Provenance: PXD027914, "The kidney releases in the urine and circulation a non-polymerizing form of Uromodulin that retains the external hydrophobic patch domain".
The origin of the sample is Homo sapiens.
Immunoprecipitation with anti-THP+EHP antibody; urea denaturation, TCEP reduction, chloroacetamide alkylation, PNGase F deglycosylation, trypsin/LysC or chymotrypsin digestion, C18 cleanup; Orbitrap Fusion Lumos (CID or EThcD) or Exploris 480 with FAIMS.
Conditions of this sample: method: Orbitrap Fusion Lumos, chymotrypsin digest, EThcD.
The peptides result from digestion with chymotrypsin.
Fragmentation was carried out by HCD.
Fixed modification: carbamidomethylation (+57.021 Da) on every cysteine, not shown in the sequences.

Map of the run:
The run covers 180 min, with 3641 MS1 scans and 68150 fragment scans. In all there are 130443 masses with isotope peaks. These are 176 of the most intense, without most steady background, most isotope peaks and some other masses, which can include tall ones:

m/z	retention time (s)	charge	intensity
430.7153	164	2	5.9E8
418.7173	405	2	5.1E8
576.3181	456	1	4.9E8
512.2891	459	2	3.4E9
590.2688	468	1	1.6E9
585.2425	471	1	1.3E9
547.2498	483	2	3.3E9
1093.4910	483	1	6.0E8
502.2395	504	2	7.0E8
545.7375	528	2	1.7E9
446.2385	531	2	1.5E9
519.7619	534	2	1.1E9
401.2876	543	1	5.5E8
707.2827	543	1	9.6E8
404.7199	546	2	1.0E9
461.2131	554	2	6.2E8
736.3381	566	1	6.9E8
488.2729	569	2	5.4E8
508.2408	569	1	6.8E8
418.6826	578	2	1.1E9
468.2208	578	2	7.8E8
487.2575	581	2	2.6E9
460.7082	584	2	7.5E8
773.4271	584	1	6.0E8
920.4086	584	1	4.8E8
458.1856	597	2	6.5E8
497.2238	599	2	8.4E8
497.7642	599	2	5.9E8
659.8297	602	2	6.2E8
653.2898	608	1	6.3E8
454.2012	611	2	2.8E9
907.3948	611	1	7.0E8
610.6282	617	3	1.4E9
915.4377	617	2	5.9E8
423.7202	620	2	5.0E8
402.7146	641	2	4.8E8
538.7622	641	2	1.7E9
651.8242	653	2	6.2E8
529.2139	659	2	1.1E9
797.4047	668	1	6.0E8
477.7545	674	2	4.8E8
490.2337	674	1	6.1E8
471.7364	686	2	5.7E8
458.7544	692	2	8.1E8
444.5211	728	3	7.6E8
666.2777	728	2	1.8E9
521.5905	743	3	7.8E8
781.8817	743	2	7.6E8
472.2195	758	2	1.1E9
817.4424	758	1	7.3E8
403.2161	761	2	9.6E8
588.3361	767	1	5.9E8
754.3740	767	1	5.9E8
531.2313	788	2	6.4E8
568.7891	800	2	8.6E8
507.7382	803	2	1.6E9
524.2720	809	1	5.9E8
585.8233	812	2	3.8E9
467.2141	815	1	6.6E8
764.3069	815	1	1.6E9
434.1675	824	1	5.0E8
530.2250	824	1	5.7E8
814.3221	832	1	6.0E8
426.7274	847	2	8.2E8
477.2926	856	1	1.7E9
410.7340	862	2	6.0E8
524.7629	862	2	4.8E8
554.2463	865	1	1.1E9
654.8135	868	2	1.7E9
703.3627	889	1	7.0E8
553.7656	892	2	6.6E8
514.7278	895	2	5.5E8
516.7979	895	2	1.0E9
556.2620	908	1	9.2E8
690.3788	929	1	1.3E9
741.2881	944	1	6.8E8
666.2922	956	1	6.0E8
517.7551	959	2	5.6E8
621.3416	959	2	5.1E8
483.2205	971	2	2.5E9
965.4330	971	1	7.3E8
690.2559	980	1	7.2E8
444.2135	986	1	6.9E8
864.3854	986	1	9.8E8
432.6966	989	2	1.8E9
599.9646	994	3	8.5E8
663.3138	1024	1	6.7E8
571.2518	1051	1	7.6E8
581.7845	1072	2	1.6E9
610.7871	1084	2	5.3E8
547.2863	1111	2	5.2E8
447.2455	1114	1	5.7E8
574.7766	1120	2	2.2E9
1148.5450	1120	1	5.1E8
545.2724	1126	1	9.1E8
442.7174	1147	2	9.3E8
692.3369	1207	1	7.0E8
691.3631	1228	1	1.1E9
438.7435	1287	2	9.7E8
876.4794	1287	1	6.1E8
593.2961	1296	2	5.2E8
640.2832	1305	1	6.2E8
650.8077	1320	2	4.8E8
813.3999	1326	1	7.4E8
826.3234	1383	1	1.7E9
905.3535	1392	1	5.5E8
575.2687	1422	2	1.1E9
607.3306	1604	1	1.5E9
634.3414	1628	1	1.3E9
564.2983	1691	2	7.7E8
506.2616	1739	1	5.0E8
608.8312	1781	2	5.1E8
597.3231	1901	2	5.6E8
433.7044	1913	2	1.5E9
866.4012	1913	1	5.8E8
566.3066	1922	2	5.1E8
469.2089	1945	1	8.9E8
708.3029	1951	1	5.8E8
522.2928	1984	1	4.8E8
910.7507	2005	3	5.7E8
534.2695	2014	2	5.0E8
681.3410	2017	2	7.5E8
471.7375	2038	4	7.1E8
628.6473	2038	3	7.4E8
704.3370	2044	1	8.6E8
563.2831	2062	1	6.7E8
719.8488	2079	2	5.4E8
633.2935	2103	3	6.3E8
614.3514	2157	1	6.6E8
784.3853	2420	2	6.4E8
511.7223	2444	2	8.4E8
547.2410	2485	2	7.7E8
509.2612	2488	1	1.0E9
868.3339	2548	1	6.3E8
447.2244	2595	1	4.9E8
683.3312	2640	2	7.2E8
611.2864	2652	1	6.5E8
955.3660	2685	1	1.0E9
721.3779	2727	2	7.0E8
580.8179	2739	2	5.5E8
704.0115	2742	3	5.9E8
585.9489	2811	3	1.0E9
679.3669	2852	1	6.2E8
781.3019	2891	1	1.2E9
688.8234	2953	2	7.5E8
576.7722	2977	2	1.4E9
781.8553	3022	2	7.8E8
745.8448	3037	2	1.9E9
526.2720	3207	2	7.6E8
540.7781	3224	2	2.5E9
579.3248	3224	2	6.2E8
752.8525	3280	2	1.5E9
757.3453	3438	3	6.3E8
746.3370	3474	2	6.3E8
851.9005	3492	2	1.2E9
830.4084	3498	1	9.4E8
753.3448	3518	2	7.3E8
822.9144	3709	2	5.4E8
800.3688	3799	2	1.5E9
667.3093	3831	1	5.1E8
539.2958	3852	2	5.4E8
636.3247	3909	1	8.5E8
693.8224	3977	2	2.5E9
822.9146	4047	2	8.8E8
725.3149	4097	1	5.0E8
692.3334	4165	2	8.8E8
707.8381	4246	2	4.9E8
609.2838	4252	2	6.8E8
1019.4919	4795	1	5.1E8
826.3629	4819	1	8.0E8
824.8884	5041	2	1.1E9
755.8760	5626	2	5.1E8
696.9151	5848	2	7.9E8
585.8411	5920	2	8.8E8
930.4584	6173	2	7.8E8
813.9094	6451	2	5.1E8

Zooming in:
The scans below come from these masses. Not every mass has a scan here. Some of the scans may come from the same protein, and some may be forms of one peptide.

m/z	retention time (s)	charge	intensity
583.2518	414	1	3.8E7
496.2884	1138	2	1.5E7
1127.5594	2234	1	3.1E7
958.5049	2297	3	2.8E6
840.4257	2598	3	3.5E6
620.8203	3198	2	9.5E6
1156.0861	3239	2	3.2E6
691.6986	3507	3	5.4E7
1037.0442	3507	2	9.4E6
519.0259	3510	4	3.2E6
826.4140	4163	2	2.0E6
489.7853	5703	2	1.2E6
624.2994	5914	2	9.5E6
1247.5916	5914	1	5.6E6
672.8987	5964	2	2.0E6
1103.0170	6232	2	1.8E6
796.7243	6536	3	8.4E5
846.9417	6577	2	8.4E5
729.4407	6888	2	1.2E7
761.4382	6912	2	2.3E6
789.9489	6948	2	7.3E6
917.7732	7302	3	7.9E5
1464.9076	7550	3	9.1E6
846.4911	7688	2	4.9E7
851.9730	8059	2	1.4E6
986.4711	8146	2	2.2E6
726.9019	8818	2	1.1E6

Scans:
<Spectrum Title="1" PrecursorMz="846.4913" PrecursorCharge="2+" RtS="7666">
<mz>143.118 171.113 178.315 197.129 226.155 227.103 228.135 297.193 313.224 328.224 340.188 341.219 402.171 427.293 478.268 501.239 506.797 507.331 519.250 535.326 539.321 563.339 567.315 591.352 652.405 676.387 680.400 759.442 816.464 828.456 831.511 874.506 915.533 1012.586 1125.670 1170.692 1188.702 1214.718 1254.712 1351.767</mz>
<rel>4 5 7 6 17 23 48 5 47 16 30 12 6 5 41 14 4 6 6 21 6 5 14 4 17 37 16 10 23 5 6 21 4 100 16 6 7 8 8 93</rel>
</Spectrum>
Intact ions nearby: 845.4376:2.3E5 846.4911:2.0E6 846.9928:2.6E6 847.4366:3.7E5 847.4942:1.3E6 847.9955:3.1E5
Rank 1: LGGLPELPVGPALPKAY
Match probability: 99%
Other contenders: none
Source protein: Agrin (AGRN, O00468)
Explained peaks: 478.268 is y4, 591.352 is y5, 759.442 is y7, 816.464 is y8, 915.533 is y9, 1012.586 is y10, 506.797 is y10^2+, 1125.670 is y11, 563.339 is y11^2+, 1254.712 is y12, 1351.767 is y13, 676.387 is y13^2+, 171.113 is b2, 228.135 is b3, 341.219 is b4, 567.315 is b6, 680.400 is b7, 1214.718 is b13, 143.118 is a2, 313.224 is a4, 539.321 is a6, 652.405 is a7, 197.129 is int(PV), 226.155 is int(PK), 227.103 is int(PE), 297.193 is int(PKA), 340.188 is int(LPE), 507.331 is int(PALPK), 535.326 is int(PVGPAL)

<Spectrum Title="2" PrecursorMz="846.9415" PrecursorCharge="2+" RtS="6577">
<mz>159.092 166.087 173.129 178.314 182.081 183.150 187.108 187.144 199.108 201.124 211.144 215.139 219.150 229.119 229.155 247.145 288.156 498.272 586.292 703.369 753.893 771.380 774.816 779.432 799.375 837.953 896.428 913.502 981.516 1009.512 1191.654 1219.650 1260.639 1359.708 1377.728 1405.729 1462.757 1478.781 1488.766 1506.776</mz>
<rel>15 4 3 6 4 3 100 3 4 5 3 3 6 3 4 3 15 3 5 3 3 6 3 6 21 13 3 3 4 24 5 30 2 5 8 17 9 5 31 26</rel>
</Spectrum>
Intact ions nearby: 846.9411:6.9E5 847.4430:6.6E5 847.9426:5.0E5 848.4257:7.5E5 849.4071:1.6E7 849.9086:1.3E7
Rank 1: VFNTEAHPLPIWTPA
Match probability: 99%
Other contenders: none
Source protein: Endoplasmic reticulum mannosyl-oligosaccharide 1,2-alpha-mannosidase (MAN1B1, Q9UKM7)
Explained peaks: 187.108 is y2, 288.156 is y3, 247.145 is b2, 799.375 is b7, 896.428 is b8, 1009.512 is b9, 1219.650 is b11, 1405.729 is b12, 703.369 is b12^2+, 1506.776 is b13, 753.893 is b13^2+, 1488.766 is b13-18, 219.150 is a2, 771.380 is a7, 981.516 is a9, 1191.654 is a11, 1377.728 is a12, 1478.781 is a13, 183.150 is int(PL-28), 199.108 is int(TP), 211.144 is int(PL), 498.272 is int(PIWT), 159.092 is imm. W

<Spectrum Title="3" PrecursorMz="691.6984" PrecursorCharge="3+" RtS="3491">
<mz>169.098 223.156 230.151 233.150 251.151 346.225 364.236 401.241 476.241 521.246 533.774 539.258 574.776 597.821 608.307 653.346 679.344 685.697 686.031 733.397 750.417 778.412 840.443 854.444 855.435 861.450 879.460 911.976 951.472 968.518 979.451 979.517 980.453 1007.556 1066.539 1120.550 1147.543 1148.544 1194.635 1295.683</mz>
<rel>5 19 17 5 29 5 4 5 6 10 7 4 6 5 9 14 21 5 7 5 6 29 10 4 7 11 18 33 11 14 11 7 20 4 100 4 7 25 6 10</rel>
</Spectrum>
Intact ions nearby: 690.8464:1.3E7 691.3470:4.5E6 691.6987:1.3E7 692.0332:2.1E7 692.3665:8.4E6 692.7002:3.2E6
Rank 1: HLLEDAVTKPELRPCPTP
Match probability: 99%
Other contenders: none
Source protein: Agrin (AGRN, O00468)
Explained peaks: 840.443 is y7, 1066.539 is y9, 533.774 is y9^2+, 1194.635 is y10, 597.821 is y10^2+, 1295.683 is y11, 733.397 is y13^2+, 855.435 is y15^2+, 911.976 is y16^2+, 968.518 is y17^2+, 251.151 is b2, 364.236 is b3, 608.307 is b5, 679.344 is b6, 778.412 is b7, 879.460 is b8, 1007.556 is b9, 979.517 is b17^2+, 951.472 is y8-18, 476.241 is y8-18^2+, 346.225 is b3-18, 861.450 is b8-18, 223.156 is a2, 750.417 is a7, 685.697 is parent-18^3+, 686.031 is parent-17^3+, 230.151 is int(TK)

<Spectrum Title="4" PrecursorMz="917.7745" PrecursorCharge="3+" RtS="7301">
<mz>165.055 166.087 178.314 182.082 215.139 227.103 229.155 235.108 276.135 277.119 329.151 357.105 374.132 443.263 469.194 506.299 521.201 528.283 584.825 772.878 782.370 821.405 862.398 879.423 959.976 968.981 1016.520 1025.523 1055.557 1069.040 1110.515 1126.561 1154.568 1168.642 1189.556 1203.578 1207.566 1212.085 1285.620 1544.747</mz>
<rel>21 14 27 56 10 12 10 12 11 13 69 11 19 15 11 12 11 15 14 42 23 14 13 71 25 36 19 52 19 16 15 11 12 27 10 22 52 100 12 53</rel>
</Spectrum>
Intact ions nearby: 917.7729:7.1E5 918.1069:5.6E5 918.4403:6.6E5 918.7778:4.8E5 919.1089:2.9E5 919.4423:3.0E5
Rank 1: DKKAPICEIISCEPPPTISNGDFY
Match probability: 90%
Other contenders: none
Source protein: Complement receptor type 1 (CR1, P17927)
Explained peaks: 182.082 is y1, 329.151 is y2, 1110.515 is y10, 1207.566 is y11, 443.263 is b4, 1055.557 is b9, 528.283 is b9^2+, 1168.642 is b10, 584.825 is b10^2+, 1544.747 is b13, 772.878 is b13^2+, 821.405 is b14^2+, 968.981 is b17^2+, 1025.523 is b18^2+, 1069.040 is b19^2+, 1154.568 is b21^2+, 1212.085 is b22^2+, 1285.620 is b23^2+, 1189.556 is y11-18, 227.103 is b2-17, 959.976 is b17-18^2+, 1016.520 is b18-18^2+, 1203.578 is b22-17^2+, 215.139 is int(TI), 374.132 is int(SNGD), 506.299 is int(PPPTI)

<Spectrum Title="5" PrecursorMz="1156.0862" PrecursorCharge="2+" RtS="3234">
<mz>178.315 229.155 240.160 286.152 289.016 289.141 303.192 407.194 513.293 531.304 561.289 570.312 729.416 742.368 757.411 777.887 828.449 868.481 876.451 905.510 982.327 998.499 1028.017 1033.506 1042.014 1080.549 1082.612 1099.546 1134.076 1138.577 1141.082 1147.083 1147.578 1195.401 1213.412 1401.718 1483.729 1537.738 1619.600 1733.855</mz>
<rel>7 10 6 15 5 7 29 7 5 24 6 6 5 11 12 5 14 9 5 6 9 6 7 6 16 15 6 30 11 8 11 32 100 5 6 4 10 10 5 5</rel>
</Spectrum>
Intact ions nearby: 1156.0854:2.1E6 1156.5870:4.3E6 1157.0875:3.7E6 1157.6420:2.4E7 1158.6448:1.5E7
Rank 1: REQREGSLQVGNEAPVTGSSPL
Match probability: 90%
Other contenders: none
Source protein: Agrin (AGRN, O00468)
Explained peaks: 229.155 is y2, 561.289 is y6, 757.411 is y8, 828.449 is y9, 286.152 is b2, 570.312 is b4, 1483.729 is b13, 742.368 is b13^2+, 777.887 is b14^2+, 998.499 is b19^2+, 1042.014 is b20^2+, 1537.738 is b14-17, 1733.855 is b16-17, 1033.506 is b20-17^2+, 1147.083 is parent-18^2+, 1147.578 is parent-17^2+

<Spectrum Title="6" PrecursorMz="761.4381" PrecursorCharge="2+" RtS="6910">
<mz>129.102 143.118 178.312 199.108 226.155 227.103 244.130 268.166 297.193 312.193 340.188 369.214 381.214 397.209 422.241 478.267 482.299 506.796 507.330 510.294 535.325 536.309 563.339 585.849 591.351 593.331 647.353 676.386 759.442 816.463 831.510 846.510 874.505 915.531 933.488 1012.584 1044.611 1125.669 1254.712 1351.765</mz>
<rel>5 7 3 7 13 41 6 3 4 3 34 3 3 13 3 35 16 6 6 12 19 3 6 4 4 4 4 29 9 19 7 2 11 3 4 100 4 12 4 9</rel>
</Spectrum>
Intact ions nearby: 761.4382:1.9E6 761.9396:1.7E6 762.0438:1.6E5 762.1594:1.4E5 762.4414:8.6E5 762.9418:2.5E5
Compared with scan 1, this peptide measures about 170.11 Da lighter. Recurring here: that scan's y9, y10, y10^2+, y11, y11^2+, y12, y13 and y13^2+. Shifted by that mass: scan 1's b6 to 397.209 (b4 here), b7 to 510.294 (b5 here), b13 to 1044.611 (b11 here).
Rank 1: GLPELPVGPALPKAY
Match probability: 99%
Other contenders: none
Source protein: Agrin (AGRN, O00468)
Explained peaks: 381.214 is y3, 478.267 is y4, 591.351 is y5, 759.442 is y7, 816.463 is y8, 915.531 is y9, 1012.584 is y10, 506.796 is y10^2+, 1125.669 is y11, 563.339 is y11^2+, 1254.712 is y12, 1351.765 is y13, 676.386 is y13^2+, 268.166 is b3, 397.209 is b4, 510.294 is b5, 1044.611 is b11, 143.118 is a2, 369.214 is a4, 482.299 is a5, 199.108 is int(PE-28), 226.155 is int(PK), 227.103 is int(PE), 297.193 is int(PKA), 340.188 is int(LPE), 422.241 is int(PVGPA), 507.330 is int(PALPK), 535.325 is int(PVGPAL), 536.309 is int(PELPV), 593.331 is int(PELPVG)

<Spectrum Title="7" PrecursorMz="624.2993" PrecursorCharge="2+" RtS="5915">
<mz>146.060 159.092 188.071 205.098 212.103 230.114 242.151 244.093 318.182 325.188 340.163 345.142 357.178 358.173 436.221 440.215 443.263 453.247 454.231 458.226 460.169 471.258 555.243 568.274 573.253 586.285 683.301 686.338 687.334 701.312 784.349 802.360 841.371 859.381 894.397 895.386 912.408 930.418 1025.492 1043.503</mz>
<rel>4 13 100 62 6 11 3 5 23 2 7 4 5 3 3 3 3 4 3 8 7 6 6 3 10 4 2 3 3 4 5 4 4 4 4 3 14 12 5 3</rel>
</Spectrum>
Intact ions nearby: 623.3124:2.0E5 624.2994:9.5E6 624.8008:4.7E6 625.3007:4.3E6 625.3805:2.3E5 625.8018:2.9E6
Rank 1: GATQLDTDGALW
Match probability: 99%
Other contenders: none
Source protein: Agrin (AGRN, O00468)
Explained peaks: 205.098 is y1, 318.182 is y2, 230.114 is b3, 358.173 is b4, 471.258 is b5, 586.285 is b6, 687.334 is b7, 802.360 is b8, 859.381 is b9, 930.418 is b10, 1043.503 is b11, 212.103 is b3-18, 340.163 is b4-18, 453.247 is b5-18, 454.231 is b5-17, 568.274 is b6-18, 784.349 is b8-18, 841.371 is b9-18, 912.408 is b10-18, 1025.492 is b11-18, 443.263 is a5, 242.151 is int(QL), 244.093 is int(DGA), 345.142 is int(TDGA), 357.178 is int(QLD), 458.226 is int(TQLD), 159.092 is imm. W

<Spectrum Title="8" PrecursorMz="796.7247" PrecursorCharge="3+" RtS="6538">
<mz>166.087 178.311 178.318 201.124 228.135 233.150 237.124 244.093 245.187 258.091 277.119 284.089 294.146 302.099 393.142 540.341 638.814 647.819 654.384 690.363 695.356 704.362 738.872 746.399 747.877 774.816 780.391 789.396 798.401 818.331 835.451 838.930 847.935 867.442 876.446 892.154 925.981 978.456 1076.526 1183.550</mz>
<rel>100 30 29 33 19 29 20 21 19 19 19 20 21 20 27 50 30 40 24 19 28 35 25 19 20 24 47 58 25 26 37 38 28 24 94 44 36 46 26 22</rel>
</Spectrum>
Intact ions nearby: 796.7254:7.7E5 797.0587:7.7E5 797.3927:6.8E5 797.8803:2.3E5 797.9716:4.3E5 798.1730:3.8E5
Rank 1: KLEELHLDDNSISTVGVEDGAF
Match probability: 90%
Other contenders: none
Source protein: Leucine-rich repeat transmembrane protein FLRT2 (FLRT2, O43155)
Explained peaks: 166.087 is y1, 237.124 is y2, 294.146 is y3, 647.819 is b11^2+, 704.362 is b12^2+, 747.877 is b13^2+, 798.401 is b14^2+, 847.935 is b15^2+, 876.446 is b16^2+, 925.981 is b17^2+, 1076.526 is b20^2+, 638.814 is b11-18^2+, 695.356 is b12-18^2+, 738.872 is b13-18^2+, 789.396 is b14-18^2+, 838.930 is b15-18^2+, 867.442 is b16-18^2+, 201.124 is int(SI), 244.093 is int(DGA), 284.089 is int(EDG-18), 302.099 is int(EDG)

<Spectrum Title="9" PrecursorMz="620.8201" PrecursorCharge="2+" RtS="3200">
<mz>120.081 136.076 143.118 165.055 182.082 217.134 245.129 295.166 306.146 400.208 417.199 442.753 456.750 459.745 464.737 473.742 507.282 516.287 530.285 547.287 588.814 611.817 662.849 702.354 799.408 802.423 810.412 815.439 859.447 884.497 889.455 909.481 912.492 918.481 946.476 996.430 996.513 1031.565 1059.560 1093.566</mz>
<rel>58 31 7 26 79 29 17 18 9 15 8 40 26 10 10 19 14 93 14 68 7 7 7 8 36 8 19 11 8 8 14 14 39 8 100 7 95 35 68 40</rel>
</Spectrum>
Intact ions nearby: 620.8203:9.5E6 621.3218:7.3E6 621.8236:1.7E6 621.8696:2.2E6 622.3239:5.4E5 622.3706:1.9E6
Rank 1: FPSVRQSSGLY
Match probability: 99%
Other contenders: none
Explained peaks: 182.082 is y1, 295.166 is y2, 810.412 is y7, 909.481 is y8, 996.513 is y9, 1093.566 is y10, 547.287 is y10^2+, 245.129 is b2, 802.423 is b7, 889.455 is b8, 946.476 is b9, 473.742 is b9^2+, 1059.560 is b10, 530.285 is b10^2+, 464.737 is b9-18^2+, 217.134 is a2, 918.481 is a9, 1031.565 is a10, 611.817 is parent-18^2+, 120.081 is imm. F, 136.076 is imm. Y

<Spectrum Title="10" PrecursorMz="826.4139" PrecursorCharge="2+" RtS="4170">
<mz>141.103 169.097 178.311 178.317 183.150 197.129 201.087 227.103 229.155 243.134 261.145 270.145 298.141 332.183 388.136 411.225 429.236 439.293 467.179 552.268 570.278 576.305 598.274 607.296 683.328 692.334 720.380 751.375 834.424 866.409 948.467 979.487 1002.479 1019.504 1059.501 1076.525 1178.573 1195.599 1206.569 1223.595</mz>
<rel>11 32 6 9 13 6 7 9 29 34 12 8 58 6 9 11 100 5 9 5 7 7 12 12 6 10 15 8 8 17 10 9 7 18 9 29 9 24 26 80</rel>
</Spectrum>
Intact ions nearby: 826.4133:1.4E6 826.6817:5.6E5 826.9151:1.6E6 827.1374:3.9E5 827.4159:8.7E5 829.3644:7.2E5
Rank 1: LHNNQINNAGFPAEL
Match probability: 99%
Other contenders: none
Source protein: Leucine-rich repeat transmembrane protein FLRT2 (FLRT2, O43155)
Explained peaks: 261.145 is y2, 332.183 is y3, 429.236 is y4, 576.305 is y5, 607.296 is b5, 720.380 is b6, 834.424 is b7, 948.467 is b8, 1019.504 is b9, 1076.525 is b10, 1223.595 is b11, 243.134 is y2-18, 411.225 is y4-18, 1002.479 is b9-17, 1059.501 is b10-17, 1206.569 is b11-17, 1195.599 is a11, 141.103 is int(PA-28), 169.097 is int(PA), 201.087 is int(AE), 298.141 is int(PAE)

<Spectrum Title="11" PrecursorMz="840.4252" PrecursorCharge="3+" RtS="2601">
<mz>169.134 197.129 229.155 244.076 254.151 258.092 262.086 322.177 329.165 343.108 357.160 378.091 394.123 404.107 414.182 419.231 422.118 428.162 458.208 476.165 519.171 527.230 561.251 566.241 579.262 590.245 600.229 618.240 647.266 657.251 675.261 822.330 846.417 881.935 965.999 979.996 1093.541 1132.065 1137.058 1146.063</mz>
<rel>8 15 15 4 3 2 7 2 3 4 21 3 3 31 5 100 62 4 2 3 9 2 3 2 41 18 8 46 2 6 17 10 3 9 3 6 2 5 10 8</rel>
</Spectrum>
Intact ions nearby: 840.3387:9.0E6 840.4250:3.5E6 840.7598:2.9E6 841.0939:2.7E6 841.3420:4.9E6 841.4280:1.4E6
Compared with scan 5, this peptide measures about 208.10 Da heavier. Recurring here: scan 5's y2. Shifted by that mass, divided by the ion's charge: scan 5's b13^2+ to 846.417 (b15^2+ here), b14^2+ to 881.935 (b16^2+ here), b20^2+ to 1146.063 (b22^2+ here).
Rank 1: AHREQREGSLQVGNEAPVTGSSPL
Match probability: 60%
Other contenders: none of these (prob. 40%)
Source protein: Agrin (AGRN, O00468), if the peptide is right
Explained peaks: 229.155 is y2, 846.417 is b15^2+, 881.935 is b16^2+, 979.996 is b18^2+, 1146.063 is b22^2+, 1093.541 is b21-18^2+, 1137.058 is b22-18^2+

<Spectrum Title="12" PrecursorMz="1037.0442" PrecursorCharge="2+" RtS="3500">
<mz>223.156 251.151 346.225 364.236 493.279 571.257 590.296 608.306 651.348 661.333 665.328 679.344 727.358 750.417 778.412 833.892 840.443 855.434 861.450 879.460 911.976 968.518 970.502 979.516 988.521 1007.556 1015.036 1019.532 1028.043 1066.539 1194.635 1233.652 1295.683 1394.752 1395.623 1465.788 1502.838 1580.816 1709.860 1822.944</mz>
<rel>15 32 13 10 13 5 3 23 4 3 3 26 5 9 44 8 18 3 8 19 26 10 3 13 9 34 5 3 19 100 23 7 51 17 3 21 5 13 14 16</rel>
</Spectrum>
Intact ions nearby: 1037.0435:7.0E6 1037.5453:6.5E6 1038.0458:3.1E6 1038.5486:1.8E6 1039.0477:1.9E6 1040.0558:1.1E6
Same neutral mass as scan 3, in a different charge state and at about the same time. The peaks in common include that scan's b17^2+, y7, y9, y10, y11, y15^2+, y16^2+ and y17^2+.
Rank 1: HLLEDAVTKPELRPCPTP
Match probability: 99%
Other contenders: none
Source protein: Agrin (AGRN, O00468)
Explained peaks: 571.257 is y5, 727.358 is y6, 840.443 is y7, 1066.539 is y9, 1194.635 is y10, 1295.683 is y11, 1394.752 is y12, 1465.788 is y13, 1580.816 is y14, 1709.860 is y15, 855.434 is y15^2+, 1822.944 is y16, 911.976 is y16^2+, 968.518 is y17^2+, 251.151 is b2, 364.236 is b3, 493.279 is b4, 608.306 is b5, 679.344 is b6, 778.412 is b7, 879.460 is b8, 1007.556 is b9, 1233.652 is b11, 1502.838 is b13, 979.516 is b17^2+, 346.225 is b3-18, 590.296 is b5-18, 661.333 is b6-18, 861.450 is b8-18, 970.502 is b17-18^2+, 223.156 is a2, 651.348 is a6, 750.417 is a7, 1028.043 is parent-18^2+

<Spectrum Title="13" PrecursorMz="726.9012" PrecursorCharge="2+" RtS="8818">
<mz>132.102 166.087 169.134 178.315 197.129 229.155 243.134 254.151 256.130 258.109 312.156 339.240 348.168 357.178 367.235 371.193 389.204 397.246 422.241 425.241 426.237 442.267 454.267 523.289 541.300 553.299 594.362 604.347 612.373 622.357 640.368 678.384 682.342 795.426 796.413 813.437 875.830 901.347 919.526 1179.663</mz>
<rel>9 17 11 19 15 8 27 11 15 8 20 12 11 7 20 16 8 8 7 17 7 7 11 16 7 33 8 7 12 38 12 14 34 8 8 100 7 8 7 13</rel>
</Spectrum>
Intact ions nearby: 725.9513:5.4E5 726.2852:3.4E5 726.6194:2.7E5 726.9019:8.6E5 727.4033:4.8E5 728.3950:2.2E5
Rank 1: SSVPVGLPVDLQEL
Match probability: 90%
Other contenders: none
Source protein: Leucine-rich repeat transmembrane protein FLRT2 (FLRT2, O43155)
Explained peaks: 132.102 is y1, 389.204 is y3, 813.437 is y7, 1179.663 is y11, 371.193 is b4, 640.368 is b7, 243.134 is y2-18, 795.426 is y7-18, 796.413 is y7-17, 256.130 is b3-18, 622.357 is b7-18, 612.373 is a7, 169.134 is int(VP-28), 197.129 is int(VP), 254.151 is int(PVG), 258.109 is int(QE), 312.156 is int(PVD), 357.178 is int(DLQ), 367.235 is int(PVGL), 425.241 is int(LPVD), 553.299 is int(PVDLQ), 682.342 is int(PVDLQE)

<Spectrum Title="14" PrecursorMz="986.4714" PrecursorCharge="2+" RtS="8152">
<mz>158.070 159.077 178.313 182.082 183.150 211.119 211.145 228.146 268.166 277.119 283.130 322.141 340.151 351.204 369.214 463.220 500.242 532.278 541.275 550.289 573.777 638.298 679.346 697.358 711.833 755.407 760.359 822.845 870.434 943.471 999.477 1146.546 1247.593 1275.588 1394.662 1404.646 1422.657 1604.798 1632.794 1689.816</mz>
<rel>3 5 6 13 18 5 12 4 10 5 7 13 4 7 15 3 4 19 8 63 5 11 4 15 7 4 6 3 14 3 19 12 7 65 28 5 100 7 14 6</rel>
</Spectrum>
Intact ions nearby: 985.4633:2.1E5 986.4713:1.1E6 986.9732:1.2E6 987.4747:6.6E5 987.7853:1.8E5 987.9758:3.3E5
Rank 1: ARPTN(+0.98)LTDEFEFPIGTY
Match probability: 95%
Other contenders: none
Source protein: Complement receptor type 1 (CR1, P17927)
Explained peaks: 182.082 is y1, 283.130 is y2, 340.151 is y3, 550.289 is y5, 697.358 is y6, 228.146 is b2, 541.275 is b5, 755.407 is b7, 870.434 is b8, 999.477 is b9, 500.242 is b9^2+, 1146.546 is b10, 573.777 is b10^2+, 1275.588 is b11, 638.298 is b11^2+, 1422.657 is b12, 711.833 is b12^2+, 760.359 is b13^2+, 1632.794 is b14, 1689.816 is b15, 322.141 is y3-18, 532.278 is y5-18, 679.346 is y6-18, 211.119 is b2-17, 1404.646 is b12-18, 1247.593 is a11, 1394.662 is a12, 1604.798 is a14, 159.077 is int(GT), 183.150 is int(PI-28), 211.145 is int(PI), 268.166 is int(PIG), 277.119 is int(EF), 369.214 is int(PIGT)

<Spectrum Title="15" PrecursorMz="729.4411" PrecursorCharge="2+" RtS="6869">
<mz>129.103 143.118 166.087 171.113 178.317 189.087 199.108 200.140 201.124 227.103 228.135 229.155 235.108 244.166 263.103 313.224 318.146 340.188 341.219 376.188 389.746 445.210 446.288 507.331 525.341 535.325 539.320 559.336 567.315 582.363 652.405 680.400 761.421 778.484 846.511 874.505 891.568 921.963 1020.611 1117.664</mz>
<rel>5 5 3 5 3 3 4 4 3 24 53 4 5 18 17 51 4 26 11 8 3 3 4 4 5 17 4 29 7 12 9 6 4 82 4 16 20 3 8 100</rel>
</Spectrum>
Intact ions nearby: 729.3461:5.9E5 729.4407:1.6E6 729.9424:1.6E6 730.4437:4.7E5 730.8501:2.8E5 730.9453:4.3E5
Compared with scan 1, the neutral mass is about 234.10 Da lighter. The peaks in common include scan 1's b2, b3, b4, b6 and b7. Shifted by that mass, divided by the ion's charge: scan 1's y4 to 244.166 (y2 here), y7 to 525.341 (y5 here), y8 to 582.363 (y6 here), y10 to 778.484 (y8 here), y10^2+ to 389.746 (y8^2+ here).
Rank 1: LGGLPELPVGPALPK
Match probability: 99%
Other contenders: none
Source protein: Agrin (AGRN, O00468)
Explained peaks: 244.166 is y2, 525.341 is y5, 582.363 is y6, 778.484 is y8, 389.746 is y8^2+, 891.568 is y9, 446.288 is y9^2+, 1020.611 is y10, 1117.664 is y11, 559.336 is y11^2+, 171.113 is b2, 228.135 is b3, 341.219 is b4, 567.315 is b6, 680.400 is b7, 129.103 is y1-18, 143.118 is a2, 200.140 is a3, 313.224 is a4, 539.320 is a6, 652.405 is a7, 199.108 is int(PE-28), 227.103 is int(PE), 340.188 is int(LPE), 535.325 is int(PVGPAL)

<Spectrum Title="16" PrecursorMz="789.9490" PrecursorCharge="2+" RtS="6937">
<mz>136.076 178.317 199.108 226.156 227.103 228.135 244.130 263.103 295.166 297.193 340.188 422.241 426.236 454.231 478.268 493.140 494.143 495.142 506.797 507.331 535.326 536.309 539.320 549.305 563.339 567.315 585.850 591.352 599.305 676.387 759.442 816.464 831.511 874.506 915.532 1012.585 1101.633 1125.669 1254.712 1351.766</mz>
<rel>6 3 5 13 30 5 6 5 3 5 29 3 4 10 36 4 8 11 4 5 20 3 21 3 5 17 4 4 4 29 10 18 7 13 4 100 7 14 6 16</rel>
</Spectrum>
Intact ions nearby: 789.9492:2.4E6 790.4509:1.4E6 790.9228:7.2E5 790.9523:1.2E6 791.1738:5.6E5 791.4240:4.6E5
Relative to scan 6, the neutral mass is about 57.02 Da heavier. The peaks in common include that scan's y9, y10, y10^2+, y11, y11^2+, y12, y13 and y13^2+. Shifted by that mass: scan 6's b4 to 454.231 (b5 here), b5 to 567.315 (b6 here), b11 to 1101.633 (b12 here).
Rank 1: GGLPELPVGPALPKAY
Match probability: 99%
Other contenders: none
Source protein: Agrin (AGRN, O00468)
Explained peaks: 478.268 is y4, 591.352 is y5, 759.442 is y7, 816.464 is y8, 915.532 is y9, 1012.585 is y10, 506.797 is y10^2+, 1125.669 is y11, 563.339 is y11^2+, 1254.712 is y12, 1351.766 is y13, 676.387 is y13^2+, 228.135 is b3, 454.231 is b5, 567.315 is b6, 1101.633 is b12, 549.305 is b6-18, 426.236 is a5, 539.320 is a6, 199.108 is int(PE-28), 226.156 is int(PK), 227.103 is int(PE), 297.193 is int(PKA), 340.188 is int(LPE), 422.241 is int(PVGPA), 507.331 is int(PALPK), 535.326 is int(PVGPAL), 536.309 is int(PELPV), 136.076 is imm. Y

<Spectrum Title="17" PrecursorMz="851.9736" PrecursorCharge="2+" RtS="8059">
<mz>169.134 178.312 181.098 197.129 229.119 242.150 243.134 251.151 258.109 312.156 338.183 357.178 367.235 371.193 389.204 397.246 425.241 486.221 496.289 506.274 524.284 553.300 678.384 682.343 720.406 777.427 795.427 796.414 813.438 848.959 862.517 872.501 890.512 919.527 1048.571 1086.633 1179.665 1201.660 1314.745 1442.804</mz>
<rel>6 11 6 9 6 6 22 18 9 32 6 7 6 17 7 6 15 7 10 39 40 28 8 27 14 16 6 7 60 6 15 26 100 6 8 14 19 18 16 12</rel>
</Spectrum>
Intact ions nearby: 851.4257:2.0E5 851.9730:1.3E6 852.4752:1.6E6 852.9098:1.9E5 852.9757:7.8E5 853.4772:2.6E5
Against scan 13, the neutral mass is about 250.14 Da heavier. The peaks in common include that scan's y3, y7 and y11. Shifted by that mass: that scan's b7 to 890.512 (b9 here).
Rank 1: HLSSVPVGLPVDLQEL
Match probability: 99%
Other contenders: none
Source protein: Leucine-rich repeat transmembrane protein FLRT2 (FLRT2, O43155)
Explained peaks: 389.204 is y3, 813.438 is y7, 1179.665 is y11, 251.151 is b2, 338.183 is b3, 524.284 is b5, 720.406 is b7, 777.427 is b8, 890.512 is b9, 1086.633 is b11, 1201.660 is b12, 1314.745 is b13, 1442.804 is b14, 243.134 is y2-18, 371.193 is y3-18, 795.427 is y7-18, 796.414 is y7-17, 506.274 is b5-18, 872.501 is b9-18, 496.289 is a5, 862.517 is a9, 169.134 is int(VP-28), 197.129 is int(VP), 229.119 is int(DL), 242.150 is int(LQ), 258.109 is int(QE), 312.156 is int(PVD), 357.178 is int(DLQ), 367.235 is int(PVGL), 425.241 is int(LPVD), 486.221 is int(DLQE), 553.300 is int(PVDLQ), 682.343 is int(PVDLQE)

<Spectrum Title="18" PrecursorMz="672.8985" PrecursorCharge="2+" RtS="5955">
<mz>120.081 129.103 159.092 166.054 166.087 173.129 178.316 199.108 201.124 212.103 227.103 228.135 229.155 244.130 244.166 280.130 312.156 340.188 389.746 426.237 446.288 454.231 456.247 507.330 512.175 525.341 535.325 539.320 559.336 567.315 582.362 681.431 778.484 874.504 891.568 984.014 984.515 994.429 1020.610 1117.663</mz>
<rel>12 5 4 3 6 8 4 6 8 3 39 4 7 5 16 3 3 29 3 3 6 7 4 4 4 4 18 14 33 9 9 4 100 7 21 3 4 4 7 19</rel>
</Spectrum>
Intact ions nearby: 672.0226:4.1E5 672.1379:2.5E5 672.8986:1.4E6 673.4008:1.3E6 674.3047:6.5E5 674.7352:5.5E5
Against scan 15, this peptide measures about 113.09 Da lighter. Shared peaks include scan 15's y6, y8, y8^2+, y9, y9^2+, y10, y11 and y11^2+. Moved by the same mass: that scan's b4 to 228.135 (b3 here), b6 to 454.231 (b5 here), b7 to 567.315 (b6 here).
Rank 1: GGLPELPVGPALPK
Match probability: 99%
Other contenders: none
Source protein: Agrin (AGRN, O00468)
Explained peaks: 244.166 is y2, 525.341 is y5, 582.362 is y6, 681.431 is y7, 778.484 is y8, 389.746 is y8^2+, 891.568 is y9, 446.288 is y9^2+, 1020.610 is y10, 1117.663 is y11, 559.336 is y11^2+, 228.135 is b3, 454.231 is b5, 567.315 is b6, 129.103 is y1-18, 426.237 is a5, 539.320 is a6, 199.108 is int(PE-28), 227.103 is int(PE), 340.188 is int(LPE), 535.325 is int(PVGPAL)

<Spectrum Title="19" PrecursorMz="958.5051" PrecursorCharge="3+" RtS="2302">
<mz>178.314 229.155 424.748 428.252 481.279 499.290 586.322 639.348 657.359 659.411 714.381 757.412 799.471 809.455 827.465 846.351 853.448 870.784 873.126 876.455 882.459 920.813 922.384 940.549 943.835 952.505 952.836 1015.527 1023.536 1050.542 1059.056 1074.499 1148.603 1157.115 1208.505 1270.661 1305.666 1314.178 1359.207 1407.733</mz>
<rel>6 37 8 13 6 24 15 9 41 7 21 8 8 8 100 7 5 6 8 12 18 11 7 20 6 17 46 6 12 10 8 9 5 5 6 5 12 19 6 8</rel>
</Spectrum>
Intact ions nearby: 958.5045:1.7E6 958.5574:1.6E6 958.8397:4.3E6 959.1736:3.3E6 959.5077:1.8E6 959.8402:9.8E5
Compared with scan 5, this peptide measures about 562.34 Da heavier. Recurring here: that scan's y2 and y8. Shifted by that mass, divided by the ion's charge: that scan's b13^2+ to 1023.536 (b18^2+ here), b14^2+ to 1059.056 (b19^2+ here).
Rank 1: RVVAHREQREGSLQVGNEAPVTGSSPL
Match probability: 60%
Other contenders: none of these (prob. 40%)
Source protein: Agrin (AGRN, O00468), if the peptide is right
Explained peaks: 229.155 is y2, 757.412 is y8, 1359.207 is y26^2+, 424.748 is b7^2+, 1023.536 is b18^2+, 1059.056 is b19^2+, 1157.115 is b21^2+, 1050.542 is b19-17^2+, 1148.603 is b21-17^2+, 1270.661 is b24-18^2+, 1314.178 is b25-18^2+, 952.505 is parent-18^3+, 952.836 is parent-17^3+, 428.252 is int(SLQV)

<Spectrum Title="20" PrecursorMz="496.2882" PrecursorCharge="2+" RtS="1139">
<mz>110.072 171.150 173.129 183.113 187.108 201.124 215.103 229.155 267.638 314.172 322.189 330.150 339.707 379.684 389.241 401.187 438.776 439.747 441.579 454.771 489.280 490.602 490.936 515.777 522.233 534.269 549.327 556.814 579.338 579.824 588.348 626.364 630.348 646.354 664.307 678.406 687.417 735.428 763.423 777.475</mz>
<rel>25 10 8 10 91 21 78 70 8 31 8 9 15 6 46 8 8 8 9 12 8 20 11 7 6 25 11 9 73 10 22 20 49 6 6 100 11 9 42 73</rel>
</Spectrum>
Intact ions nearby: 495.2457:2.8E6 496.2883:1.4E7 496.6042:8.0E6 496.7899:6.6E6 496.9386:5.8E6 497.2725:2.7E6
Rank 1: DVVVGRHPL
Match probability: 99%
Other contenders: none
Source protein: Agrin (AGRN, O00468)
Explained peaks: 229.155 is y2, 579.338 is y5, 678.406 is y6, 339.707 is y6^2+, 777.475 is y7, 389.241 is y7^2+, 438.776 is y8^2+, 215.103 is b2, 314.172 is b3, 626.364 is b6, 763.423 is b7, 187.108 is a2, 735.428 is a7, 110.072 is imm. H

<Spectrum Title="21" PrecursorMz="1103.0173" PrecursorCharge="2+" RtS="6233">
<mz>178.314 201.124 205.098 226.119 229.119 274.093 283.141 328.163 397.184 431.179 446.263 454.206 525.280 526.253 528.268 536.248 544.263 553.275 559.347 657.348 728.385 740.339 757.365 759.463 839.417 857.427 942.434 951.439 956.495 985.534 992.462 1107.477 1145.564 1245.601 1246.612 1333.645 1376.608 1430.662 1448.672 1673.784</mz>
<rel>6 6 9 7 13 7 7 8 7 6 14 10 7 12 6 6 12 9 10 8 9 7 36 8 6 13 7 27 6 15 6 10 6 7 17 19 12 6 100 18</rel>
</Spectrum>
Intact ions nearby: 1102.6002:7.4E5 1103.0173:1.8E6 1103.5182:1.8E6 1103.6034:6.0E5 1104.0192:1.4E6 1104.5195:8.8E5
Rank 1: DLIGESTIRCTSDPQGNGVW
Match probability: 99%
Other contenders: none
Source protein: Complement receptor type 1 (CR1, P17927)
Explained peaks: 205.098 is y1, 757.365 is y7, 1376.608 is y12, 229.119 is b2, 528.268 is b5, 985.534 is b9, 1145.564 is b10, 1246.612 is b11, 1333.645 is b12, 1448.672 is b13, 1673.784 is b15, 951.439 is b18^2+, 740.339 is y7-17, 1430.662 is b13-18, 942.434 is b18-18^2+, 992.462 is b19-17^2+, 201.124 is a2, 226.119 is int(PQ), 283.141 is int(PQG), 328.163 is int(GNGV), 397.184 is int(PQGN), 454.206 is int(PQGNG), 553.275 is int(PQGNGV)

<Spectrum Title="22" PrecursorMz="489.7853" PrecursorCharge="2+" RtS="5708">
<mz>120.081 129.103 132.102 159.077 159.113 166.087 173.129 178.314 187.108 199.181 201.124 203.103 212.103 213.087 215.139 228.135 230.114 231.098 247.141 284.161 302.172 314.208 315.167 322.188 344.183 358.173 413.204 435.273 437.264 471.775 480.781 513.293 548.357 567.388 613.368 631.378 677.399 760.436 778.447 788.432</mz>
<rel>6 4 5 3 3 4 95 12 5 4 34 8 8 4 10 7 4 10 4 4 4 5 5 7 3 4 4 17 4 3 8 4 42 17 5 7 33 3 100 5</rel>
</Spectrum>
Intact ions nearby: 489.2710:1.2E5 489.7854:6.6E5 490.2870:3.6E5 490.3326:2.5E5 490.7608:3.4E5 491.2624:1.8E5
Rank 1: SLTEIIRF
Match probability: 99%
Other contenders: none
Source protein: Complement receptor type 1 (CR1, P17927)
Explained peaks: 166.087 is y1, 322.188 is y2, 435.273 is y3, 548.357 is y4, 677.399 is y5, 778.447 is y6, 201.124 is b2, 302.172 is b3, 760.436 is y6-18, 437.264 is y7-18^2+, 284.161 is b3-18, 413.204 is b4-18, 173.129 is a2, 480.781 is parent-18^2+, 203.103 is int(TE-28), 213.087 is int(TE-18), 215.139 is int(LT), 231.098 is int(TE), 344.183 is int(LTE), 120.081 is imm. F

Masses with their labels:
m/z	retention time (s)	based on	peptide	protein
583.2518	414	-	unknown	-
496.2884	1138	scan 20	DVVVGRHPL	AGRN
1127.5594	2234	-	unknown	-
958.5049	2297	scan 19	RVVAHREQREGSLQVGNEAPVTGSSPL (uncertain)	AGRN, if the peptide is right
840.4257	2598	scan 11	AHREQREGSLQVGNEAPVTGSSPL (uncertain)	AGRN, if the peptide is right
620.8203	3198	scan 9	FPSVRQSSGLY	-
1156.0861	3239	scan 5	REQREGSLQVGNEAPVTGSSPL	AGRN
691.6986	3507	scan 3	HLLEDAVTKPELRPCPTP	AGRN
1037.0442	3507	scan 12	HLLEDAVTKPELRPCPTP	AGRN
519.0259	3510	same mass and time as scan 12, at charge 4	HLLEDAVTKPELRPCPTP	AGRN
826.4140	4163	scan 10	LHNNQINNAGFPAEL	FLRT2
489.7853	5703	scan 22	SLTEIIRF	CR1
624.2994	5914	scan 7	GATQLDTDGALW	AGRN
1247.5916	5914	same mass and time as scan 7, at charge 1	GATQLDTDGALW	AGRN
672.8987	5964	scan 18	GGLPELPVGPALPK	AGRN
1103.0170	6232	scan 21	DLIGESTIRCTSDPQGNGVW	CR1
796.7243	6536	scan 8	KLEELHLDDNSISTVGVEDGAF	FLRT2
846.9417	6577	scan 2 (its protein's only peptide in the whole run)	VFNTEAHPLPIWTPA	MAN1B1 (rests on one peptide)
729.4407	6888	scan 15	LGGLPELPVGPALPK	AGRN
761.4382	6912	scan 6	GLPELPVGPALPKAY	AGRN
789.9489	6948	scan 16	GGLPELPVGPALPKAY	AGRN
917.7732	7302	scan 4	DKKAPICEIISCEPPPTISNGDFY	CR1
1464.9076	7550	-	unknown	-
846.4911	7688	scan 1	LGGLPELPVGPALPKAY	AGRN
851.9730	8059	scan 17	HLSSVPVGLPVDLQEL	FLRT2
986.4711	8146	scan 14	ARPTN(+0.98)LTDEFEFPIGTY	CR1
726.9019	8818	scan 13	SSVPVGLPVDLQEL	FLRT2

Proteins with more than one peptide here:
- Scans 1, 3, 5, 6, 7, 12, 15, 16, 18 and 20: 9 peptides of Agrin (AGRN, O00468). These scans cover residues 1982-2032 and 2042-2068 of its 2068 residues. Scans 11 and 19 may belong here too.
- Scans 4, 14, 21 and 22: 4 peptides of Complement receptor type 1 (CR1, P17927). These scans cover residues 52-68, 461-480, 1508-1531 and 1610-1617 of its 2039 residues.
- Scans 8, 10, 13 and 17: 4 peptides of Leucine-rich repeat transmembrane protein FLRT2 (FLRT2, O43155). These scans cover residues 70-84, 134-155 and 170-185 of its 660 residues.